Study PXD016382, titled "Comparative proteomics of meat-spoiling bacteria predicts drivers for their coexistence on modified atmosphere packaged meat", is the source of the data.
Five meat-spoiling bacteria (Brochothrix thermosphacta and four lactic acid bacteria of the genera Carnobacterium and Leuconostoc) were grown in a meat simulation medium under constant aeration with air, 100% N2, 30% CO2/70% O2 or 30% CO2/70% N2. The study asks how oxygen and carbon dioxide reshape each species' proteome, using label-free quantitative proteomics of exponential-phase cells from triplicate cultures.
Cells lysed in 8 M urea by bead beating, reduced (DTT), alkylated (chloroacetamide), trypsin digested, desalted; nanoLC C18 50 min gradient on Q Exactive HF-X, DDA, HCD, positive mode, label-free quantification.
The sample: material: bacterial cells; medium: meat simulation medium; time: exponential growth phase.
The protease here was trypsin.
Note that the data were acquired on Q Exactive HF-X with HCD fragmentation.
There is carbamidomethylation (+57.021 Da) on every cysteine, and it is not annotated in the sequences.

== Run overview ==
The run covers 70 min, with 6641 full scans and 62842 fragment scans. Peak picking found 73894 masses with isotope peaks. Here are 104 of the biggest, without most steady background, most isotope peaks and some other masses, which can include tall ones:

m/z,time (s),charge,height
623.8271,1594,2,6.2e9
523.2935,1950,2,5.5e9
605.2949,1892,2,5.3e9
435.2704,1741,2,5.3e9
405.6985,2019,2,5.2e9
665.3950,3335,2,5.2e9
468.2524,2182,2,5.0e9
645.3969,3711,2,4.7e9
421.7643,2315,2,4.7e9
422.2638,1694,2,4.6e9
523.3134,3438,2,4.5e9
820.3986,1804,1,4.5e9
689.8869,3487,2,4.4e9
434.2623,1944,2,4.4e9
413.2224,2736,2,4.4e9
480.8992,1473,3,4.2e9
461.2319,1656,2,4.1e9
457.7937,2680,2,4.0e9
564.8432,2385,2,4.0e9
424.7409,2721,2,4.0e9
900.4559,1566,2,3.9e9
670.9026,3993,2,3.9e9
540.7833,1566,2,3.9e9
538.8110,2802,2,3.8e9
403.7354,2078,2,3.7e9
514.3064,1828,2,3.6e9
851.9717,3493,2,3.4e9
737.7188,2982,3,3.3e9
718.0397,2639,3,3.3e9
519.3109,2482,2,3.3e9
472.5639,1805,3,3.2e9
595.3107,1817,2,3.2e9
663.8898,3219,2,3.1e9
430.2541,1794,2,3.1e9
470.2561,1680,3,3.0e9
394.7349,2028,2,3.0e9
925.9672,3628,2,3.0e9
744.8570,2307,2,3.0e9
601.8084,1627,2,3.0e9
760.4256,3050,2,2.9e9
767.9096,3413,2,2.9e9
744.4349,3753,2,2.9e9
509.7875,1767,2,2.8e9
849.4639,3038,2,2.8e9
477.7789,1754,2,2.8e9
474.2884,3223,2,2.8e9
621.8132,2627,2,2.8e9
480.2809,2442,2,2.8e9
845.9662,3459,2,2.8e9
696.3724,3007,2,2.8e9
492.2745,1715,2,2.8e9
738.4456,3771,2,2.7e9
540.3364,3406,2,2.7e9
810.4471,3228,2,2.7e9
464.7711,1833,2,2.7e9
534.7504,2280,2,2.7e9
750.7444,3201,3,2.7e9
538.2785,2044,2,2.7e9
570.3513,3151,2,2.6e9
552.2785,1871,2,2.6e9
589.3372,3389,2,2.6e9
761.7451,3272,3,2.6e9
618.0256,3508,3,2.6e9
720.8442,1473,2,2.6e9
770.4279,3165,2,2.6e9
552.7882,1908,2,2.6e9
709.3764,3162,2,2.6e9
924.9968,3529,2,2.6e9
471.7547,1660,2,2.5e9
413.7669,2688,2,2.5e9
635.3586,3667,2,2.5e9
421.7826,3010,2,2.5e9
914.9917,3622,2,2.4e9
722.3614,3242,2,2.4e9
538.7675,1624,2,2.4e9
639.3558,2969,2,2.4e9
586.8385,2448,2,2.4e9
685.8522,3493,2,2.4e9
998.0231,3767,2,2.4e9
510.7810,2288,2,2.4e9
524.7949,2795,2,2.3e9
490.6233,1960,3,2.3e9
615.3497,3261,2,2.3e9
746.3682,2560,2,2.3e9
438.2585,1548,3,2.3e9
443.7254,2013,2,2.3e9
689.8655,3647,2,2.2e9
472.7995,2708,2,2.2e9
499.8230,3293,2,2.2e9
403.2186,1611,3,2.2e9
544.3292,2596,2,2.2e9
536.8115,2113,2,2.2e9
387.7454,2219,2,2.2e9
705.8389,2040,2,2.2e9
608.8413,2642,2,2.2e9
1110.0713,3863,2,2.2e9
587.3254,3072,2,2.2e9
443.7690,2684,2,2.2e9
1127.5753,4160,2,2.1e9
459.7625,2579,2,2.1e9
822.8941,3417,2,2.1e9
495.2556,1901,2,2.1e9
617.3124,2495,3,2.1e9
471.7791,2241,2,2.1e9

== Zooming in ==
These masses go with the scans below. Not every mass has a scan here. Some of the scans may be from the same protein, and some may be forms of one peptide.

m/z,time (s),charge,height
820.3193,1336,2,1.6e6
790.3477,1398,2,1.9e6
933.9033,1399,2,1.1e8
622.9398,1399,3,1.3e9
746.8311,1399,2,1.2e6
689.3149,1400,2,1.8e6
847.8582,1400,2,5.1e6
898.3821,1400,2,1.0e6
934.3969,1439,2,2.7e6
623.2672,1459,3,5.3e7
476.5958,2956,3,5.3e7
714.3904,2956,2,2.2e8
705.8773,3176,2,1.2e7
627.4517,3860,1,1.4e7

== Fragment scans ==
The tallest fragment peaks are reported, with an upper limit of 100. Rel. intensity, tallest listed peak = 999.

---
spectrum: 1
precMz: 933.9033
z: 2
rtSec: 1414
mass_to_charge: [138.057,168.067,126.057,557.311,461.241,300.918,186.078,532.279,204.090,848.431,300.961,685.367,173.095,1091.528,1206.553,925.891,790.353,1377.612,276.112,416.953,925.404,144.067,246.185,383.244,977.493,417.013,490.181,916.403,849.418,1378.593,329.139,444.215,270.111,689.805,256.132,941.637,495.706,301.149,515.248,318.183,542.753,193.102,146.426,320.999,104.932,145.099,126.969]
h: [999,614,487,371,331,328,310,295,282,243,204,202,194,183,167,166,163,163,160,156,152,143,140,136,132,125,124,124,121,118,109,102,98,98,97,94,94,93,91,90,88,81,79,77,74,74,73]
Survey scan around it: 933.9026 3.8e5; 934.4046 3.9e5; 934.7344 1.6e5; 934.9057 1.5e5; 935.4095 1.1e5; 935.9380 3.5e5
Labelled peaks: 246.185 y2 +VK | 383.244 y3 +H | 557.311 y5 +SS | 685.367 y6 +Q | 848.431 y7 +Y | 977.493 y8 +E | 1091.528 y9 +N | 1206.553 y10 +D | 1377.612 y12 +GN | 790.353 y14(2+) +SD | 173.095 b2 +AT | 490.181 b5 +DSD | 270.111 b3-18 | 145.099 a2 | 925.404 prec-17(2+)
Possible sequences:
- ATDSDGNDNEYQSSHVK - 0.99

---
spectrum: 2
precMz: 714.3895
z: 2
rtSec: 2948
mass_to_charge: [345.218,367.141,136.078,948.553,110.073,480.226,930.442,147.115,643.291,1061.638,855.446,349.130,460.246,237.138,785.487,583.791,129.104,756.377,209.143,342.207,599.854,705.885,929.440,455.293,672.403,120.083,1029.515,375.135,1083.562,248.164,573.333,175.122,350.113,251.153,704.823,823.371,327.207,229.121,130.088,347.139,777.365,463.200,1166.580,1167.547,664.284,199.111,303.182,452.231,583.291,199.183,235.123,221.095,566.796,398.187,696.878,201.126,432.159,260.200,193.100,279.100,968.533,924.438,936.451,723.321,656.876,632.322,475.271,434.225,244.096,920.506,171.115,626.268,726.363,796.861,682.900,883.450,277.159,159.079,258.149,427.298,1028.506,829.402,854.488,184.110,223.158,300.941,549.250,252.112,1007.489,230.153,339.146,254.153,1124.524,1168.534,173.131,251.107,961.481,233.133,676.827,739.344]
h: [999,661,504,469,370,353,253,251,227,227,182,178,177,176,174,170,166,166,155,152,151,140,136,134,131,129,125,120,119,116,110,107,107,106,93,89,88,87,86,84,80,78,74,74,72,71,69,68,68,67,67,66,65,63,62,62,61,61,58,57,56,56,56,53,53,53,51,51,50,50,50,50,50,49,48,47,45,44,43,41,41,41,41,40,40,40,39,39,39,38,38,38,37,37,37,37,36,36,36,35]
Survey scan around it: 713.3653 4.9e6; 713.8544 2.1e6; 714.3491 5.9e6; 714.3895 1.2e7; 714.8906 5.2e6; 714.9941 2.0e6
Labelled peaks: 147.115 y1 +K | 248.164 y2 +T | 345.218 y3 +P | 460.246 y4 +D | 573.333 y5 +I | 672.403 y6 +V | 785.487 y7 +I | 948.553 y8 +Y | 1061.638 y9 +L | 599.854 y10(2+) +H | 656.876 y11(2+) +N | 367.141 b3 +DNH | 480.226 b4 +L | 643.291 b5 +Y | 756.377 b6 +I | 855.446 b7 +V | 968.533 b8 +I | 1083.562 b9 +D | 129.104 y1-18 | 130.088 y1-17 | 230.153 y2-18 | 327.207 y3-18 | 349.130 b3-18 | 350.113 b3-17 | 463.200 b4-17 | 626.268 b5-17 | 739.344 b6-17 | 339.146 a3 | 452.231 a4 | 171.115 internal PT-28 | 199.111 internal PT | 201.126 internal ID-28 | 223.158 internal HL-28 | 229.121 internal ID | 251.153 internal HL | 252.112 internal NH | 277.159 internal LY | 110.073 immonium H | 136.078 immonium Y
Possible sequences:
- DNHLYIVIDPTK - 0.99

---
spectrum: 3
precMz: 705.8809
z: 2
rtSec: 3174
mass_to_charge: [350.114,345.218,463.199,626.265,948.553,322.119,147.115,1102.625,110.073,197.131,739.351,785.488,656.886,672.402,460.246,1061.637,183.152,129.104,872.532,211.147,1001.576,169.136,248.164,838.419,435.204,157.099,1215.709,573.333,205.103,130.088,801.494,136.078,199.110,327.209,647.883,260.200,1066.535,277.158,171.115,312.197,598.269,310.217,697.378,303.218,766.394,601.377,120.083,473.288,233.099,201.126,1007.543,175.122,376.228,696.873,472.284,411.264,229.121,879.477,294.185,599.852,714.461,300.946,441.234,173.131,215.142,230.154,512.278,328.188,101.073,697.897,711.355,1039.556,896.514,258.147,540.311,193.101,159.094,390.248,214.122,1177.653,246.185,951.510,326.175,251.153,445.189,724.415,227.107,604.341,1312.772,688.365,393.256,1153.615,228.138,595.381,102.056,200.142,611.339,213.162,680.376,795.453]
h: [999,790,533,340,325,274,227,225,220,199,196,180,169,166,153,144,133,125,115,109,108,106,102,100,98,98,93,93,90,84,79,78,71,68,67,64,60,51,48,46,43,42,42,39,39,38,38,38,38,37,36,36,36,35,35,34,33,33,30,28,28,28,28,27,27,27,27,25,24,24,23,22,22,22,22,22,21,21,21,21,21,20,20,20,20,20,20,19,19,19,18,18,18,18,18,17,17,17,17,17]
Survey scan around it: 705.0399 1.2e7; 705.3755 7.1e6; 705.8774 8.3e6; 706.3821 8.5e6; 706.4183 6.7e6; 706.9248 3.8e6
Compared with scan 2, this peptide measures about 17.02 Da lighter. The peaks in common include that scan's y3, y4, y5, y6, y7, y8, y9 and y10(2+). Moved by the same mass: scan 2's b3 to 350.114, b4 to 463.199, b5 to 626.265, b6 to 739.351, b7 to 838.419.
Labelled peaks: 147.115 y1 +K | 248.164 y2 +T | 345.218 y3 +P | 460.246 y4 +D | 573.333 y5 +I | 672.402 y6 +V | 785.488 y7 +I | 948.553 y8 +Y | 1061.637 y9 +L | 599.852 y10(2+) +H | 350.114 b3 +DN(-17.03)H | 463.199 b4 +L | 626.265 b5 +Y | 739.351 b6 +I | 838.419 b7 +V | 951.510 b8 +I | 1066.535 b9 +D | 129.104 y1-18 | 130.088 y1-17 | 230.154 y2-18 | 327.209 y3-18 | 328.188 y3-17 | 445.189 b4-18 | 322.119 a3 | 435.204 a4 | 598.269 a5 | 711.355 a6 | 696.873 prec-18(2+) | 171.115 internal PT-28 | 199.110 internal PT | 201.126 internal ID-28 | 213.162 internal IV | 229.121 internal ID | 251.153 internal HL | 277.158 internal LY | 326.175 internal IDP | 376.228 internal YIV | 110.073 immonium H | 136.078 immonium Y | 697.378 prec-18(2+) iso1
Possible sequences:
- DN(-17.03)HLYIVIDPTK - 0.70

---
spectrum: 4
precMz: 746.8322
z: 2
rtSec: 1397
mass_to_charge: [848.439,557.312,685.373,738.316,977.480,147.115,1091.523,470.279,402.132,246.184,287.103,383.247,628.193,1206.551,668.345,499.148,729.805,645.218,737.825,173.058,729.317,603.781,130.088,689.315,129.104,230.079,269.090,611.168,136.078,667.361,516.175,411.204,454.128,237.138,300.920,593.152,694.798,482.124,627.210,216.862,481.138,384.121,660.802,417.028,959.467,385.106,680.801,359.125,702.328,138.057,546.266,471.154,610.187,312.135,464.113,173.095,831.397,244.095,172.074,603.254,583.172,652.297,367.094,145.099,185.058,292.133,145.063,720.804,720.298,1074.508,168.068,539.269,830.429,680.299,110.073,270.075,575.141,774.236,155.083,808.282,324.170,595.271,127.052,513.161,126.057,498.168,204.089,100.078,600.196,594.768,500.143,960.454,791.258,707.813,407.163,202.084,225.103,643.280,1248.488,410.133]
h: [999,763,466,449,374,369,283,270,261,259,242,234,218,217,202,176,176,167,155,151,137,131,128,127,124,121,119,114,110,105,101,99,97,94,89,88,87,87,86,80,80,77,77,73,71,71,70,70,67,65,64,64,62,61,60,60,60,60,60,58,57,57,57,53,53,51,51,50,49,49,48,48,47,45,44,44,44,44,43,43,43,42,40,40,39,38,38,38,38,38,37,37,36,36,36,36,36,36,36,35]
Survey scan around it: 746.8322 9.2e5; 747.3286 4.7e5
Relative to scan 1, the neutral mass is about 374.14 Da lighter. The two peak together, so the shorter may have broken off the longer in the ion source. Shared peaks include scan 1's y2, y3, y5, y6, y7, y8, y9 and y10.
Labelled peaks: 147.115 y1 +K | 246.184 y2 +V | 383.247 y3 +H | 470.279 y4 +S | 557.312 y5 +S | 685.373 y6 +Q | 848.439 y7 +Y | 977.480 y8 +E | 1091.523 y9 +N | 546.266 y9(2+) | 1206.551 y10 +D | 603.781 y10(2+) | 660.802 y11(2+) +N | 689.315 y12(2+) +G | 173.058 b2 +DG | 287.103 b3 +N | 402.132 b4 +D | 516.175 b5 +N | 645.218 b6 +E | 808.282 b7 +Y | 129.104 y1-18 | 130.088 y1-17 | 667.361 y6-18 | 668.345 y6-17 | 830.429 y7-18 | 959.467 y8-18 | 960.454 y8-17 | 1074.508 y9-17 | 595.271 y10-17(2+) | 652.297 y11-17(2+) | 680.801 y12-17(2+) | 269.090 b3-18 | 270.075 b3-17 | 384.121 b4-18 | 385.106 b4-17 | 498.168 b5-18 | 499.148 b5-17 | 627.210 b6-18 | 628.193 b6-17 | 791.258 b7-17 | 145.063 a2 | 737.825 prec-18(2+) | 738.316 prec-17(2+) | 172.074 internal GN | 202.084 internal ND-28 | 225.103 internal SH | 230.079 internal ND | 237.138 internal HV | 244.095 internal NE | 292.133 internal YQ | 312.135 internal SSH | 324.170 internal SHV | 359.125 internal DNE | 407.163 internal NEY | 411.204 internal SSHV | 110.073 immonium H | 136.078 immonium Y
Possible sequences:
- DGNDNEYQSSHVK - 0.99

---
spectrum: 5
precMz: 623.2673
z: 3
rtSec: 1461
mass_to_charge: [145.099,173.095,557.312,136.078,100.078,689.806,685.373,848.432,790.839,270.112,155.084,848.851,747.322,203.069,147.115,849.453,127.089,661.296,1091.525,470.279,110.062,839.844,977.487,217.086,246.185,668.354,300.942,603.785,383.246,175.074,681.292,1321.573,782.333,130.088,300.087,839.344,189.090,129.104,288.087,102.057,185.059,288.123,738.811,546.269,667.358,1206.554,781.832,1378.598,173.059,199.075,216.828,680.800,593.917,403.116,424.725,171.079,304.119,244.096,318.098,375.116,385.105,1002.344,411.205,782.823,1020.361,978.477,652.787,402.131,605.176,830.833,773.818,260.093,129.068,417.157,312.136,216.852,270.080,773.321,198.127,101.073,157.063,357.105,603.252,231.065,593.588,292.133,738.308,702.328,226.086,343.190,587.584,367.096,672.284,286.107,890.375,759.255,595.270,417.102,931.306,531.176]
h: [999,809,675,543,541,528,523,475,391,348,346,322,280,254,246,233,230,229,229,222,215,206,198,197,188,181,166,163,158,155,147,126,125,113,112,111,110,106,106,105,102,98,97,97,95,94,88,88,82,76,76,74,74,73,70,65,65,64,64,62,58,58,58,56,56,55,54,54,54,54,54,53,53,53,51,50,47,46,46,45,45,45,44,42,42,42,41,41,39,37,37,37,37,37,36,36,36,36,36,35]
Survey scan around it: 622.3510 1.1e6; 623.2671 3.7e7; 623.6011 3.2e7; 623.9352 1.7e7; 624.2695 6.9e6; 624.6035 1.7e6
Against scan 1, the neutral mass is about 0.99 Da heavier. Shared peaks include scan 1's y2, y3, y5, y6, y7, y8, y9 and y10. Shifted by that mass, divided by the ion's charge: that scan's y12 to 1378.598, y14(2+) to 790.839.
Labelled peaks: 147.115 y1 +K | 246.185 y2 +V | 383.246 y3 +H | 470.279 y4 +S | 557.312 y5 +S | 685.373 y6 +Q | 343.190 y6(2+) | 848.432 y7 +Y | 424.725 y7(2+) | 977.487 y8 +E | 1091.525 y9 +N | 546.269 y9(2+) | 1206.554 y10 +D | 603.785 y10(2+) | 1321.573 y11 +N(+0.98) | 661.296 y11(2+) | 1378.598 y12 +G | 689.806 y12(2+) | 747.322 y13(2+) +D | 790.839 y14(2+) +S | 173.095 b2 +AT | 288.123 b3 +D | 1020.361 b10 | 129.104 y1-18 | 130.088 y1-17 | 667.358 y6-18 | 595.270 y10-17(2+) | 652.787 y11-17(2+) | 680.800 y12-18(2+) | 681.292 y12-17(2+) | 738.811 y13-17(2+) | 781.832 y14-18(2+) | 782.333 y14-17(2+) | 839.344 y15-18(2+) | 839.844 y15-17(2+) | 155.084 b2-18 | 270.112 b3-18 | 759.255 b8-18 | 1002.344 b10-18 | 145.099 a2 | 157.063 internal SS-18 | 173.059 internal DG | 175.074 internal SS | 185.059 internal DS-18 | 189.090 internal TD-28 | 199.075 internal TD-18 | 203.069 internal DS | 217.086 internal TD | 226.086 internal NE-18 | 231.065 internal N(+0.98)D | 244.096 internal NE | 260.093 internal SDG | 286.107 internal TDS-18 | 288.087 internal DGN(+0.98) | 292.133 internal YQ | 300.087 internal DSD-18 | 304.119 internal TDS | 312.136 internal SSH | 318.098 internal DSD | 402.131 internal GN(+0.98)DN | 403.116 internal DGN(+0.98)D | 411.205 internal SSHV | 101.073 immonium Q | 102.057 immonium E | 136.078 immonium Y
Possible sequences:
- ATDSDGN(+0.98)DNEYQSSHVK - 0.99

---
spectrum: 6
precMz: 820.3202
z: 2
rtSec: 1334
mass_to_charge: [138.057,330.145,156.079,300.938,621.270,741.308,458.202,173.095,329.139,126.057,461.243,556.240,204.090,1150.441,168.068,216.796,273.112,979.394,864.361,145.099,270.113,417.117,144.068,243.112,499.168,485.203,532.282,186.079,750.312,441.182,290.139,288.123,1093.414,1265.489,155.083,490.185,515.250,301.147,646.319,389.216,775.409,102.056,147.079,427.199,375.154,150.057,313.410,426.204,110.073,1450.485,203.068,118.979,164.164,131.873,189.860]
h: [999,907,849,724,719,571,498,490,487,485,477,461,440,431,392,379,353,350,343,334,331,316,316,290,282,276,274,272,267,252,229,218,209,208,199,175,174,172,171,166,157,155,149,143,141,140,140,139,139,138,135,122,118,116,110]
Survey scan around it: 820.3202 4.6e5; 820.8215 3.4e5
Against scan 1, the neutral mass is about 227.17 Da lighter. Shared peaks include scan 1's b2 and b5. Moved by the same mass: that scan's y3 to 156.079 (y1 here), y5 to 330.145 (y3 here), y6 to 458.202 (y4 here), y7 to 621.270 (y5 here), y8 to 750.312 (y6 here).
Labelled peaks: 156.079 y1 +H | 243.112 y2 +S | 330.145 y3 +S | 458.202 y4 +Q | 621.270 y5 +Y | 750.312 y6 +E | 864.361 y7 +N | 979.394 y8 +D | 1150.441 y10 +GN | 1265.489 y11 +D | 173.095 b2 +AT | 288.123 b3 +D | 375.154 b4 +S | 490.185 b5 +D | 441.182 y4-17 | 155.083 b2-18 | 270.113 b3-18 | 145.099 a2 | 203.068 internal DS | 102.056 immonium E | 110.073 immonium H
Possible sequences:
- ATDSDGNDNEYQSSH - 0.99

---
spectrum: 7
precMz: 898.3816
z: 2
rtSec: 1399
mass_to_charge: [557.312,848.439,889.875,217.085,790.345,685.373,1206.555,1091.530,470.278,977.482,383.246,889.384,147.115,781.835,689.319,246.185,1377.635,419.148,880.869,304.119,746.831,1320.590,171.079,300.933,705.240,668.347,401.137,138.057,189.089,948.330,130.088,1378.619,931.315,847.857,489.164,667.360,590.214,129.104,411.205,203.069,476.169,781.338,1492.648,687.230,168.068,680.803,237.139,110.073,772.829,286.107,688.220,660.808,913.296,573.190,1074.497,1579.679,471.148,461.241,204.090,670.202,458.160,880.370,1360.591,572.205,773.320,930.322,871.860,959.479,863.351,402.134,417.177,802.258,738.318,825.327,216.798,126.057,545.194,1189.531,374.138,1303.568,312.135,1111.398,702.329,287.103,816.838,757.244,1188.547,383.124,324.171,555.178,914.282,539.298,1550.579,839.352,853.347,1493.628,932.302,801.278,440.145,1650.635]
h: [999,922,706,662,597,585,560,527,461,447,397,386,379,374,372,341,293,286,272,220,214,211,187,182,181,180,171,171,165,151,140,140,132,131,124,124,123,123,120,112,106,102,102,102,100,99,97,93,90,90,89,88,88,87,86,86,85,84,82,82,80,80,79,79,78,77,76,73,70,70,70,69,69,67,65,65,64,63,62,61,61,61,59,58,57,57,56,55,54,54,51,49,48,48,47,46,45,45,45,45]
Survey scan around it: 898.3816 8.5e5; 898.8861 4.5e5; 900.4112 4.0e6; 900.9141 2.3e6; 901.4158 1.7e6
Compared with scan 1, the neutral mass is about 71.04 Da lighter. The two peak together, so the shorter may have broken off the longer in the ion source. Shared peaks include that scan's y3, y5, y6, y7, y8, y9, y10 and y14(2+). Shifted by that mass: that scan's b5 to 419.148 (b4 here).
Labelled peaks: 147.115 y1 +K | 246.185 y2 +V | 383.246 y3 +H | 470.278 y4 +S | 557.312 y5 +S | 685.373 y6 +Q | 848.439 y7 +Y | 977.482 y8 +E | 1091.530 y9 +N | 1206.555 y10 +D | 1320.590 y11 +N | 660.808 y11(2+) | 689.319 y12(2+) +G | 1492.648 y13 +D | 746.831 y13(2+) | 1579.679 y14 +S | 790.345 y14(2+) | 847.857 y15(2+) +D | 217.085 b2 +TD | 304.119 b3 +S | 419.148 b4 +D | 476.169 b5 +G | 590.214 b6 +N | 705.240 b7 +D | 948.330 b9 +NE | 1111.398 b10 +Y | 1550.579 b14 | 825.327 b15(2+) +V | 129.104 y1-18 | 130.088 y1-17 | 539.298 y5-18 | 667.360 y6-18 | 668.347 y6-17 | 959.479 y8-18 | 1074.497 y9-17 | 1188.547 y10-18 | 1189.531 y10-17 | 1303.568 y11-17 | 1360.591 y12-17 | 680.803 y12-17(2+) | 738.318 y13-17(2+) | 781.338 y14-18(2+) | 781.835 y14-17(2+) | 839.352 y15-17(2+) | 286.107 b3-18 | 401.137 b4-18 | 458.160 b5-18 | 572.205 b6-18 | 573.190 b6-17 | 687.230 b7-18 | 688.220 b7-17 | 801.278 b8-18 | 802.258 b8-17 | 930.322 b9-18 | 189.089 a2 | 889.384 prec-18(2+) | 889.875 prec-17(2+) | 203.069 internal DS | 237.139 internal HV | 287.103 internal DGN | 312.135 internal SSH | 324.171 internal SHV | 374.138 internal SDGN | 402.134 internal DGND | 411.205 internal SSHV | 110.073 immonium H
Possible sequences:
- TDSDGNDNEYQSSHVK - 0.99

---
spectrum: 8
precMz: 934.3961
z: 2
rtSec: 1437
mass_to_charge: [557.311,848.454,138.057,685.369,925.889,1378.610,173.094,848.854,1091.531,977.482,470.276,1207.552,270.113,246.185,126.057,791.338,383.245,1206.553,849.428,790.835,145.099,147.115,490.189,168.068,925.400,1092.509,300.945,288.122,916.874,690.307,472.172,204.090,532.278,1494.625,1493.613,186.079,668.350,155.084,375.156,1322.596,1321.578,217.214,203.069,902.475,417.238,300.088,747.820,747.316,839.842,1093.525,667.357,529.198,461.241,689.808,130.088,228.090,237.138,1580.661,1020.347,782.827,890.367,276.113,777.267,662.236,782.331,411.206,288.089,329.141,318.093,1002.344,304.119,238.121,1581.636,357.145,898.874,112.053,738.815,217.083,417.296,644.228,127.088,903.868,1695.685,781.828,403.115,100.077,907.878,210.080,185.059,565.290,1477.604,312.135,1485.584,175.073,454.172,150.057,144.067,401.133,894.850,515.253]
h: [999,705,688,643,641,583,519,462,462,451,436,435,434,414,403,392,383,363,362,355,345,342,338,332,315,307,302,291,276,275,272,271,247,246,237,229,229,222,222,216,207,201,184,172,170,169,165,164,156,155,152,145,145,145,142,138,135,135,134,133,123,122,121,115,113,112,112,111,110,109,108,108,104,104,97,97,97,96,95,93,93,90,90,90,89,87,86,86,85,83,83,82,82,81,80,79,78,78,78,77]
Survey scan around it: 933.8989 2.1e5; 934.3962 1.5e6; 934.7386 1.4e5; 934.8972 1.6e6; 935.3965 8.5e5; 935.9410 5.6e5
The same neutral mass as scan 5, at another charge and at about the same time. Recurring here: scan 5's y8, y9, y10, y11, y12, y12(2+), y13(2+) and y14(2+).
Labelled peaks: 147.115 y1 +K | 246.185 y2 +V | 383.245 y3 +H | 470.276 y4 +S | 557.311 y5 +S | 685.369 y6 +Q | 977.482 y8 +EY | 1091.531 y9 +N | 1206.553 y10 +D | 1321.578 y11 +N(+0.98) | 1378.610 y12 +G | 689.808 y12(2+) | 1493.613 y13 +D | 747.316 y13(2+) | 1580.661 y14 +S | 790.835 y14(2+) | 1695.685 y15 +D | 898.874 y16(2+) +T | 173.094 b2 +AT | 288.122 b3 +D | 375.156 b4 +S | 490.189 b5 +D | 662.236 b7 +GN(+0.98) | 777.267 b8 +D | 1020.347 b10 +NE | 130.088 y1-17 | 667.357 y6-18 | 668.350 y6-17 | 738.815 y13-17(2+) | 781.828 y14-18(2+) | 782.331 y14-17(2+) | 839.842 y15-17(2+) | 890.367 y16-17(2+) | 155.084 b2-18 | 270.113 b3-18 | 357.145 b4-18 | 472.172 b5-18 | 529.198 b6-18 | 644.228 b7-18 | 1002.344 b10-18 | 145.099 a2 | 925.400 prec-18(2+) | 925.889 prec-17(2+) | 175.073 internal SS | 185.059 internal DS-18 | 203.069 internal DS | 217.083 internal TD | 237.138 internal HV | 288.089 internal DGN(+0.98) | 304.119 internal TDS | 312.135 internal SSH | 403.115 internal DGN(+0.98)D | 411.206 internal SSHV | 747.820 y13(2+) iso1 | 782.827 y14-17(2+) iso1 | 791.338 y14(2+) iso1 | 1207.552 y10 iso1 | 1494.625 y13 iso1
Possible sequences:
- ATDSDGN(+0.98)DNEYQSSHVK - 0.98

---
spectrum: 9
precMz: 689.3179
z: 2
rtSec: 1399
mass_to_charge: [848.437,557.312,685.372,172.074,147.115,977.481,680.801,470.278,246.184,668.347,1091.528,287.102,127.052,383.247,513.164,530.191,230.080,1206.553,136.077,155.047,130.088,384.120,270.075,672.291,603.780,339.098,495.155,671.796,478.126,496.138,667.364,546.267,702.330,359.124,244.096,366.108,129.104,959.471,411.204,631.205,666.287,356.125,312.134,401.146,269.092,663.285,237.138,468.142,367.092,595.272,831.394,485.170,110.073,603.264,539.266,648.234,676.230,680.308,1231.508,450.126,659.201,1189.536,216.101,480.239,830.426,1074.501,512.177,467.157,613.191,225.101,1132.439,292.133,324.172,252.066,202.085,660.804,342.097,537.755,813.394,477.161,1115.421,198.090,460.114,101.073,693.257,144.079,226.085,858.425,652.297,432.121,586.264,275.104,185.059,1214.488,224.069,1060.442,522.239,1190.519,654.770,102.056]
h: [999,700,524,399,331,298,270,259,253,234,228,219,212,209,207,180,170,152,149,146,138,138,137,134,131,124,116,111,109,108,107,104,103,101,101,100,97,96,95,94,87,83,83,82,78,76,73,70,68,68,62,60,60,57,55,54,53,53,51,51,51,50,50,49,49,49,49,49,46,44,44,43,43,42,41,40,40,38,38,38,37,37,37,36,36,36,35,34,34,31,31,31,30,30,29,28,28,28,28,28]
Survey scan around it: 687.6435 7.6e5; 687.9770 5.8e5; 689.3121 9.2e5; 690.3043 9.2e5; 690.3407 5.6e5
Against scan 4, this peptide measures about 115.03 Da lighter. The two peak together, so the shorter may have broken off the longer in the ion source. Shared peaks include that scan's y6, y7, y8, y9, y9(2+), y10, y10(2+) and y11(2+). Shifted by that mass: that scan's b3 to 172.074 (b2 here), b4 to 287.102 (b3 here), b5 to 401.146 (b4 here), b6 to 530.191 (b5 here), b7 to 693.257 (b6 here).
Labelled peaks: 147.115 y1 +K | 246.184 y2 +V | 383.247 y3 +H | 470.278 y4 +S | 557.312 y5 +S | 685.372 y6 +Q | 848.437 y7 +Y | 977.481 y8 +E | 1091.528 y9 +N | 546.267 y9(2+) | 1206.553 y10 +D | 603.780 y10(2+) | 660.804 y11(2+) +N | 172.074 b2 +GN | 287.102 b3 +D | 401.146 b4 +N | 530.191 b5 +E | 693.257 b6 +Y | 1132.439 b10 | 1231.508 b11 +V | 129.104 y1-18 | 130.088 y1-17 | 667.364 y6-18 | 668.347 y6-17 | 830.426 y7-18 | 959.471 y8-18 | 480.239 y8-18(2+) | 1074.501 y9-17 | 537.755 y9-17(2+) | 1189.536 y10-17 | 595.272 y10-17(2+) | 155.047 b2-17 | 269.092 b3-18 | 270.075 b3-17 | 384.120 b4-17 | 512.177 b5-18 | 513.164 b5-17 | 676.230 b6-17 | 1115.421 b10-17 | 1214.488 b11-17 | 144.079 a2 | 680.308 prec-18(2+) | 680.801 prec-17(2+) | 198.090 internal QS-18 | 202.085 internal ND-28 | 216.101 internal QS | 225.101 internal SH | 226.085 internal NE-18 | 230.080 internal ND | 237.138 internal HV | 244.096 internal NE | 292.133 internal YQ | 312.134 internal SSH | 324.172 internal SHV | 359.124 internal DNE | 411.204 internal SSHV | 101.073 immonium Q | 102.056 immonium E | 110.073 immonium H | 136.077 immonium Y
Possible sequences:
- GNDNEYQSSHVK - 0.99

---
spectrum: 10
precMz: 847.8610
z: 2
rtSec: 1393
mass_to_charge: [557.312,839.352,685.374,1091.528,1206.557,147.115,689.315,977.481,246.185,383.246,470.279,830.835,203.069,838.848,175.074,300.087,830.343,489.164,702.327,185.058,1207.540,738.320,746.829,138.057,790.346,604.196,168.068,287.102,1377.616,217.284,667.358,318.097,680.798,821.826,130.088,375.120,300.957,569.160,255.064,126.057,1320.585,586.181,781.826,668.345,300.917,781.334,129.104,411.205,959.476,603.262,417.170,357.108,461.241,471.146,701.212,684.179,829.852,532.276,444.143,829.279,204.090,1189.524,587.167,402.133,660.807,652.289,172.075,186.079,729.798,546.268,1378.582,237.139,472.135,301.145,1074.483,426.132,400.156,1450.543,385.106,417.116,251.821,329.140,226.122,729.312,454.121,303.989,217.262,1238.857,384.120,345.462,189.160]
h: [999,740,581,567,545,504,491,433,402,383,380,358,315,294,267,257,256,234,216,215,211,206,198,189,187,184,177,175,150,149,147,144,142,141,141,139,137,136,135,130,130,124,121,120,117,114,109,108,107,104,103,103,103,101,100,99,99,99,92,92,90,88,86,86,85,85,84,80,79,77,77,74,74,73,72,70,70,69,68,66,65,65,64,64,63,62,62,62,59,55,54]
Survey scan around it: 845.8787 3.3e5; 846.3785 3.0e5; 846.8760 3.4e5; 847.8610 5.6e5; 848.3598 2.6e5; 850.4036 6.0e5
Compared with scan 7, this peptide measures about 101.04 Da lighter. The two peak together, so the shorter may have broken off the longer in the ion source. Recurring here: scan 7's y6, y8, y9, y10, y11(2+), y12(2+), y13(2+) and y14(2+). Moved by the same mass: scan 7's b5 to 375.120 (b4 here), b6 to 489.164 (b5 here), b7 to 604.196 (b6 here).
Labelled peaks: 147.115 y1 +K | 246.185 y2 +V | 383.246 y3 +H | 470.279 y4 +S | 557.312 y5 +S | 685.374 y6 +Q | 977.481 y8 +EY | 1091.528 y9 +N | 546.268 y9(2+) | 1206.557 y10 +D | 660.807 y11(2+) +N | 1377.616 y12 +G | 689.315 y12(2+) | 746.829 y13(2+) +D | 790.346 y14(2+) +S | 203.069 b2 +DS | 318.097 b3 +D | 375.120 b4 +G | 489.164 b5 +N | 604.196 b6 +D | 129.104 y1-18 | 130.088 y1-17 | 667.358 y6-18 | 668.345 y6-17 | 959.476 y8-18 | 1189.524 y10-17 | 652.289 y11-17(2+) | 680.798 y12-17(2+) | 738.320 y13-17(2+) | 781.334 y14-18(2+) | 781.826 y14-17(2+) | 185.058 b2-18 | 300.087 b3-18 | 357.108 b4-18 | 472.135 b5-17 | 586.181 b6-18 | 587.167 b6-17 | 701.212 b7-17 | 829.279 b8-18 | 175.074 a2 | 838.848 prec-18(2+) | 839.352 prec-17(2+) | 172.075 internal GN | 237.139 internal HV | 287.102 internal DGN | 402.133 internal DGND | 411.205 internal SSHV
Possible sequences:
- DSDGNDNEYQSSHVK - 0.99

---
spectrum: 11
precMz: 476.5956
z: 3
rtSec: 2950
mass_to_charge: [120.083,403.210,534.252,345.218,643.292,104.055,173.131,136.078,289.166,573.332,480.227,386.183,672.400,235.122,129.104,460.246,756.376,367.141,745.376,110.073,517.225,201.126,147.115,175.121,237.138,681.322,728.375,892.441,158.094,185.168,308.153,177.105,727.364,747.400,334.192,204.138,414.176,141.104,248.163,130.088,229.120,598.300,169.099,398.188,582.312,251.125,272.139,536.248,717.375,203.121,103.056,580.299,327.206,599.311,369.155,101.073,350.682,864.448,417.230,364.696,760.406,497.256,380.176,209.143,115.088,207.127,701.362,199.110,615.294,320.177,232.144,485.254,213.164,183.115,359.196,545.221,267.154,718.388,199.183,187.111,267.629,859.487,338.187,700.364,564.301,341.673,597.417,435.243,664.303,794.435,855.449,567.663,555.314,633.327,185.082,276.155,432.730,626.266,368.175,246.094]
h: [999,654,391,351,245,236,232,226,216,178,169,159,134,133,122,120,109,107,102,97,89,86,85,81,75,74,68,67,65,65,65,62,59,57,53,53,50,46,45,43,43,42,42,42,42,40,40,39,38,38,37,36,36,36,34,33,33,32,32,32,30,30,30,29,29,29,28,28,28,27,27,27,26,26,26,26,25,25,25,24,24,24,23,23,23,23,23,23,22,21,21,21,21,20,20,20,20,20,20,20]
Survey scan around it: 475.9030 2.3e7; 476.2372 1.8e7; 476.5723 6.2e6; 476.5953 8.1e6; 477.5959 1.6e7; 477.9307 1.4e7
Same neutral mass as scan 2, at another charge and at about the same time. Recurring here: scan 2's b6, b7, y1, y2, y3, y4, y5 and y6.
Labelled peaks: 147.115 y1 +K | 248.163 y2 +T | 345.218 y3 +P | 460.246 y4 +D | 573.332 y5 +I | 672.400 y6 +V | 367.141 b3 +DNH | 480.227 b4 +L | 643.292 b5 +Y | 756.376 b6 +I | 855.449 b7 +V | 129.104 y1-18 | 130.088 y1-17 | 327.206 y3-18 | 626.266 b5-17 | 615.294 a5 | 110.073 immonium H | 136.078 immonium Y
Possible sequences:
- DNHLYIVIDPTK - 0.99
Apparently also in the isolation window: YPHVTFFMNGGR/3 at m/z 475.90, with 175.121 y1 | 232.144 y2 | 289.166 y3 | 398.188 b3 | 403.210 y4 | 497.256 b4 | 534.252 y5 | 681.322 y6 | 745.376 b6 | 892.441 b7

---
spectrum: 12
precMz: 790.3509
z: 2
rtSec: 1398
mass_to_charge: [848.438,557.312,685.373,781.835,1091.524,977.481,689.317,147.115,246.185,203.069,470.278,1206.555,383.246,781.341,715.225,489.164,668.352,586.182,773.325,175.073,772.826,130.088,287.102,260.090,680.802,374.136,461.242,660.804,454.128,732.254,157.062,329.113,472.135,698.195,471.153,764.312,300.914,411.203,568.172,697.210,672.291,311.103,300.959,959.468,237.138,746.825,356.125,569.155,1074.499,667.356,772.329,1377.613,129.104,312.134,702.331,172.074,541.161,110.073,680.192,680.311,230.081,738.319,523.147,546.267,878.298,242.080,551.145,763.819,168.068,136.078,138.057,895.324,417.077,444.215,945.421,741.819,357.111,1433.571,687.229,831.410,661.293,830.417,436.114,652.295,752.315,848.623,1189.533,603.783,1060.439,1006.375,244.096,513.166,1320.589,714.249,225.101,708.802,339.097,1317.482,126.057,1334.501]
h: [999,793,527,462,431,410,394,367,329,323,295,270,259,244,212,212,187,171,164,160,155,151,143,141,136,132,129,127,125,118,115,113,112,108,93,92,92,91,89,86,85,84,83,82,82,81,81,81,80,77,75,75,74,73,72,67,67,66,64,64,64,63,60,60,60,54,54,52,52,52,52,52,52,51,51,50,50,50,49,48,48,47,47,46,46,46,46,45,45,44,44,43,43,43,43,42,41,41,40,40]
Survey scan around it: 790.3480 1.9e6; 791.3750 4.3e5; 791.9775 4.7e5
Compared with scan 4, this peptide measures about 87.04 Da heavier. The two peak together, so the shorter may have broken off the longer in the ion source. Shared peaks include that scan's y7, y8, y9, y9(2+), y10, y10(2+), y11(2+) and y12(2+). Moved by the same mass: scan 4's b2 to 260.090 (b3 here), b3 to 374.136 (b4 here), b4 to 489.164 (b5 here), b6 to 732.254 (b7 here), b7 to 895.324 (b8 here).
Labelled peaks: 147.115 y1 +K | 246.185 y2 +V | 383.246 y3 +H | 470.278 y4 +S | 557.312 y5 +S | 685.373 y6 +Q | 848.438 y7 +Y | 977.481 y8 +E | 1091.524 y9 +N | 546.267 y9(2+) | 1206.555 y10 +D | 603.783 y10(2+) | 1320.589 y11 +N | 660.804 y11(2+) | 1377.613 y12 +G | 689.317 y12(2+) | 746.825 y13(2+) +D | 203.069 b2 +SD | 260.090 b3 +G | 374.136 b4 +N | 489.164 b5 +D | 732.254 b7 +NE | 895.324 b8 +Y | 1334.501 b12 | 1433.571 b13 +V | 129.104 y1-18 | 130.088 y1-17 | 667.356 y6-18 | 668.352 y6-17 | 831.410 y7-17 | 959.468 y8-18 | 1074.499 y9-17 | 1189.533 y10-17 | 652.295 y11-17(2+) | 680.311 y12-18(2+) | 680.802 y12-17(2+) | 738.319 y13-17(2+) | 242.080 b3-18 | 356.125 b4-18 | 357.111 b4-17 | 471.153 b5-18 | 472.135 b5-17 | 586.182 b6-17 | 714.249 b7-18 | 715.225 b7-17 | 878.298 b8-17 | 1317.482 b12-17 | 175.073 a2 | 781.341 prec-18(2+) | 781.835 prec-17(2+) | 172.074 internal GN | 225.101 internal SH | 230.081 internal ND | 237.138 internal HV | 244.096 internal NE | 287.102 internal DGN | 312.134 internal SSH | 411.203 internal SSHV | 110.073 immonium H | 136.078 immonium Y
Possible sequences:
- SDGNDNEYQSSHVK - 0.99

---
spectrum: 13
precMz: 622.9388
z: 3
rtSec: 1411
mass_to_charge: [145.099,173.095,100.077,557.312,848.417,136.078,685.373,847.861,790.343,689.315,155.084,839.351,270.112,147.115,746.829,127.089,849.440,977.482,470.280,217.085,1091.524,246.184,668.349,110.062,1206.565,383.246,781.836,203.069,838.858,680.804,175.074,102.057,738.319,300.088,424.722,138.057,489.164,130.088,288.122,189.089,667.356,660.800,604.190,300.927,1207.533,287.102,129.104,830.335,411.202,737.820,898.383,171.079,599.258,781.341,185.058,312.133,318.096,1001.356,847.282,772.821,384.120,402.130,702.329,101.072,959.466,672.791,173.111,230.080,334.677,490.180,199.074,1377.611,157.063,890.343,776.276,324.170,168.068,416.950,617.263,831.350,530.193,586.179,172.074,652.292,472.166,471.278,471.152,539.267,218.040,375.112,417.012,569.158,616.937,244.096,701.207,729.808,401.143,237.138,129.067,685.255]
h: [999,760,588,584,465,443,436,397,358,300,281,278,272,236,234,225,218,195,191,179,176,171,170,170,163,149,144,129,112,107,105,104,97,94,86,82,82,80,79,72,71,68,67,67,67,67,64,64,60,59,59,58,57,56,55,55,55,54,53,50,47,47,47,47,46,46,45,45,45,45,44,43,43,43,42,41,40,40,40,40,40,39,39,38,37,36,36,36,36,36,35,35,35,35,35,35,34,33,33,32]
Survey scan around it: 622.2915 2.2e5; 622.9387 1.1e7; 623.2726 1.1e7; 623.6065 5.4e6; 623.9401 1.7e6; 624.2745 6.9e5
Same neutral mass as scan 1, at another charge and at about the same time. Recurring here: scan 1's y3, y5, y6, y8, y9, y10, y12 and y14(2+).
Labelled peaks: 147.115 y1 +K | 246.184 y2 +V | 383.246 y3 +H | 470.280 y4 +S | 557.312 y5 +S | 685.373 y6 +Q | 424.722 y7(2+) +Y | 977.482 y8 +E | 1091.524 y9 +N | 1206.565 y10 +D | 660.800 y11(2+) +N | 1377.611 y12 +G | 689.315 y12(2+) | 746.829 y13(2+) +D | 790.343 y14(2+) +S | 847.861 y15(2+) +D | 898.383 y16(2+) +T | 599.258 y16(3+) | 173.095 b2 +AT | 288.122 b3 +D | 490.180 b5 +SD | 776.276 b8 +GND | 129.104 y1-18 | 130.088 y1-17 | 667.356 y6-18 | 668.349 y6-17 | 334.677 y6-17(2+) | 959.466 y8-18 | 652.292 y11-17(2+) | 680.804 y12-17(2+) | 737.820 y13-18(2+) | 738.319 y13-17(2+) | 781.341 y14-18(2+) | 781.836 y14-17(2+) | 838.858 y15-18(2+) | 839.351 y15-17(2+) | 155.084 b2-18 | 270.112 b3-18 | 1001.356 b10-18 | 145.099 a2 | 616.937 prec-18(3+) | 617.263 prec-17(3+) | 157.063 internal SS-18 | 172.074 internal GN | 175.074 internal SS | 185.058 internal DS-18 | 189.089 internal TD-28 | 199.074 internal TD-18 | 203.069 internal DS | 217.085 internal TD | 230.080 internal ND | 237.138 internal HV | 244.096 internal NE | 287.102 internal DGN | 300.088 internal DSD-18 | 312.133 internal SSH | 318.096 internal DSD | 324.170 internal SHV | 402.130 internal DGND | 411.202 internal SSHV | 101.072 immonium Q | 102.057 immonium E | 136.078 immonium Y
Possible sequences:
- ATDSDGNDNEYQSSHVK - 0.99

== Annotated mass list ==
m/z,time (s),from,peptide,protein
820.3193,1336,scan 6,ATDSDGNDNEYQSSH,YopX protein domain-containing protein (A0AAW9KEC1)
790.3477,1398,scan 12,SDGNDNEYQSSHVK,YopX protein domain-containing protein (A0AAW9KEC1)
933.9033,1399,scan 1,ATDSDGNDNEYQSSHVK,YopX protein domain-containing protein (A0AAW9KEC1)
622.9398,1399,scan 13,ATDSDGNDNEYQSSHVK,YopX protein domain-containing protein (A0AAW9KEC1)
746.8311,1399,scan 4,DGNDNEYQSSHVK,YopX protein domain-containing protein (A0AAW9KEC1)
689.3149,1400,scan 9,GNDNEYQSSHVK,YopX protein domain-containing protein (A0AAW9KEC1)
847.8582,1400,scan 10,DSDGNDNEYQSSHVK,YopX protein domain-containing protein (A0AAW9KEC1)
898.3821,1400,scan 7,TDSDGNDNEYQSSHVK,YopX protein domain-containing protein (A0AAW9KEC1)
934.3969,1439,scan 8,ATDSDGN(+0.98)DNEYQSSHVK,YopX protein domain-containing protein (A0AAW9KEC1)
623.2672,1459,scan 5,ATDSDGN(+0.98)DNEYQSSHVK,YopX protein domain-containing protein (A0AAW9KEC1)
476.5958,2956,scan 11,DNHLYIVIDPTK,YopX protein domain-containing protein (A0AAW9KEC1)
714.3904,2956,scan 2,DNHLYIVIDPTK,YopX protein domain-containing protein (A0AAW9KEC1)
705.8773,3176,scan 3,DN(-17.03)HLYIVIDPTK (uncertain),"YopX protein domain-containing protein (A0AAW9KEC1), if the peptide is right"
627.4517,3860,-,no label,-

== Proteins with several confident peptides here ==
- Scans 1, 2, 4, 5, 6, 7, 8, 9, 10, 11, 12 and 13: 8 peptides of YopX protein domain-containing protein (RAK27_17645, A0AAW9KEC1). These scans cover residues 119-147 of its 157 residues. Scan 3 may belong here too.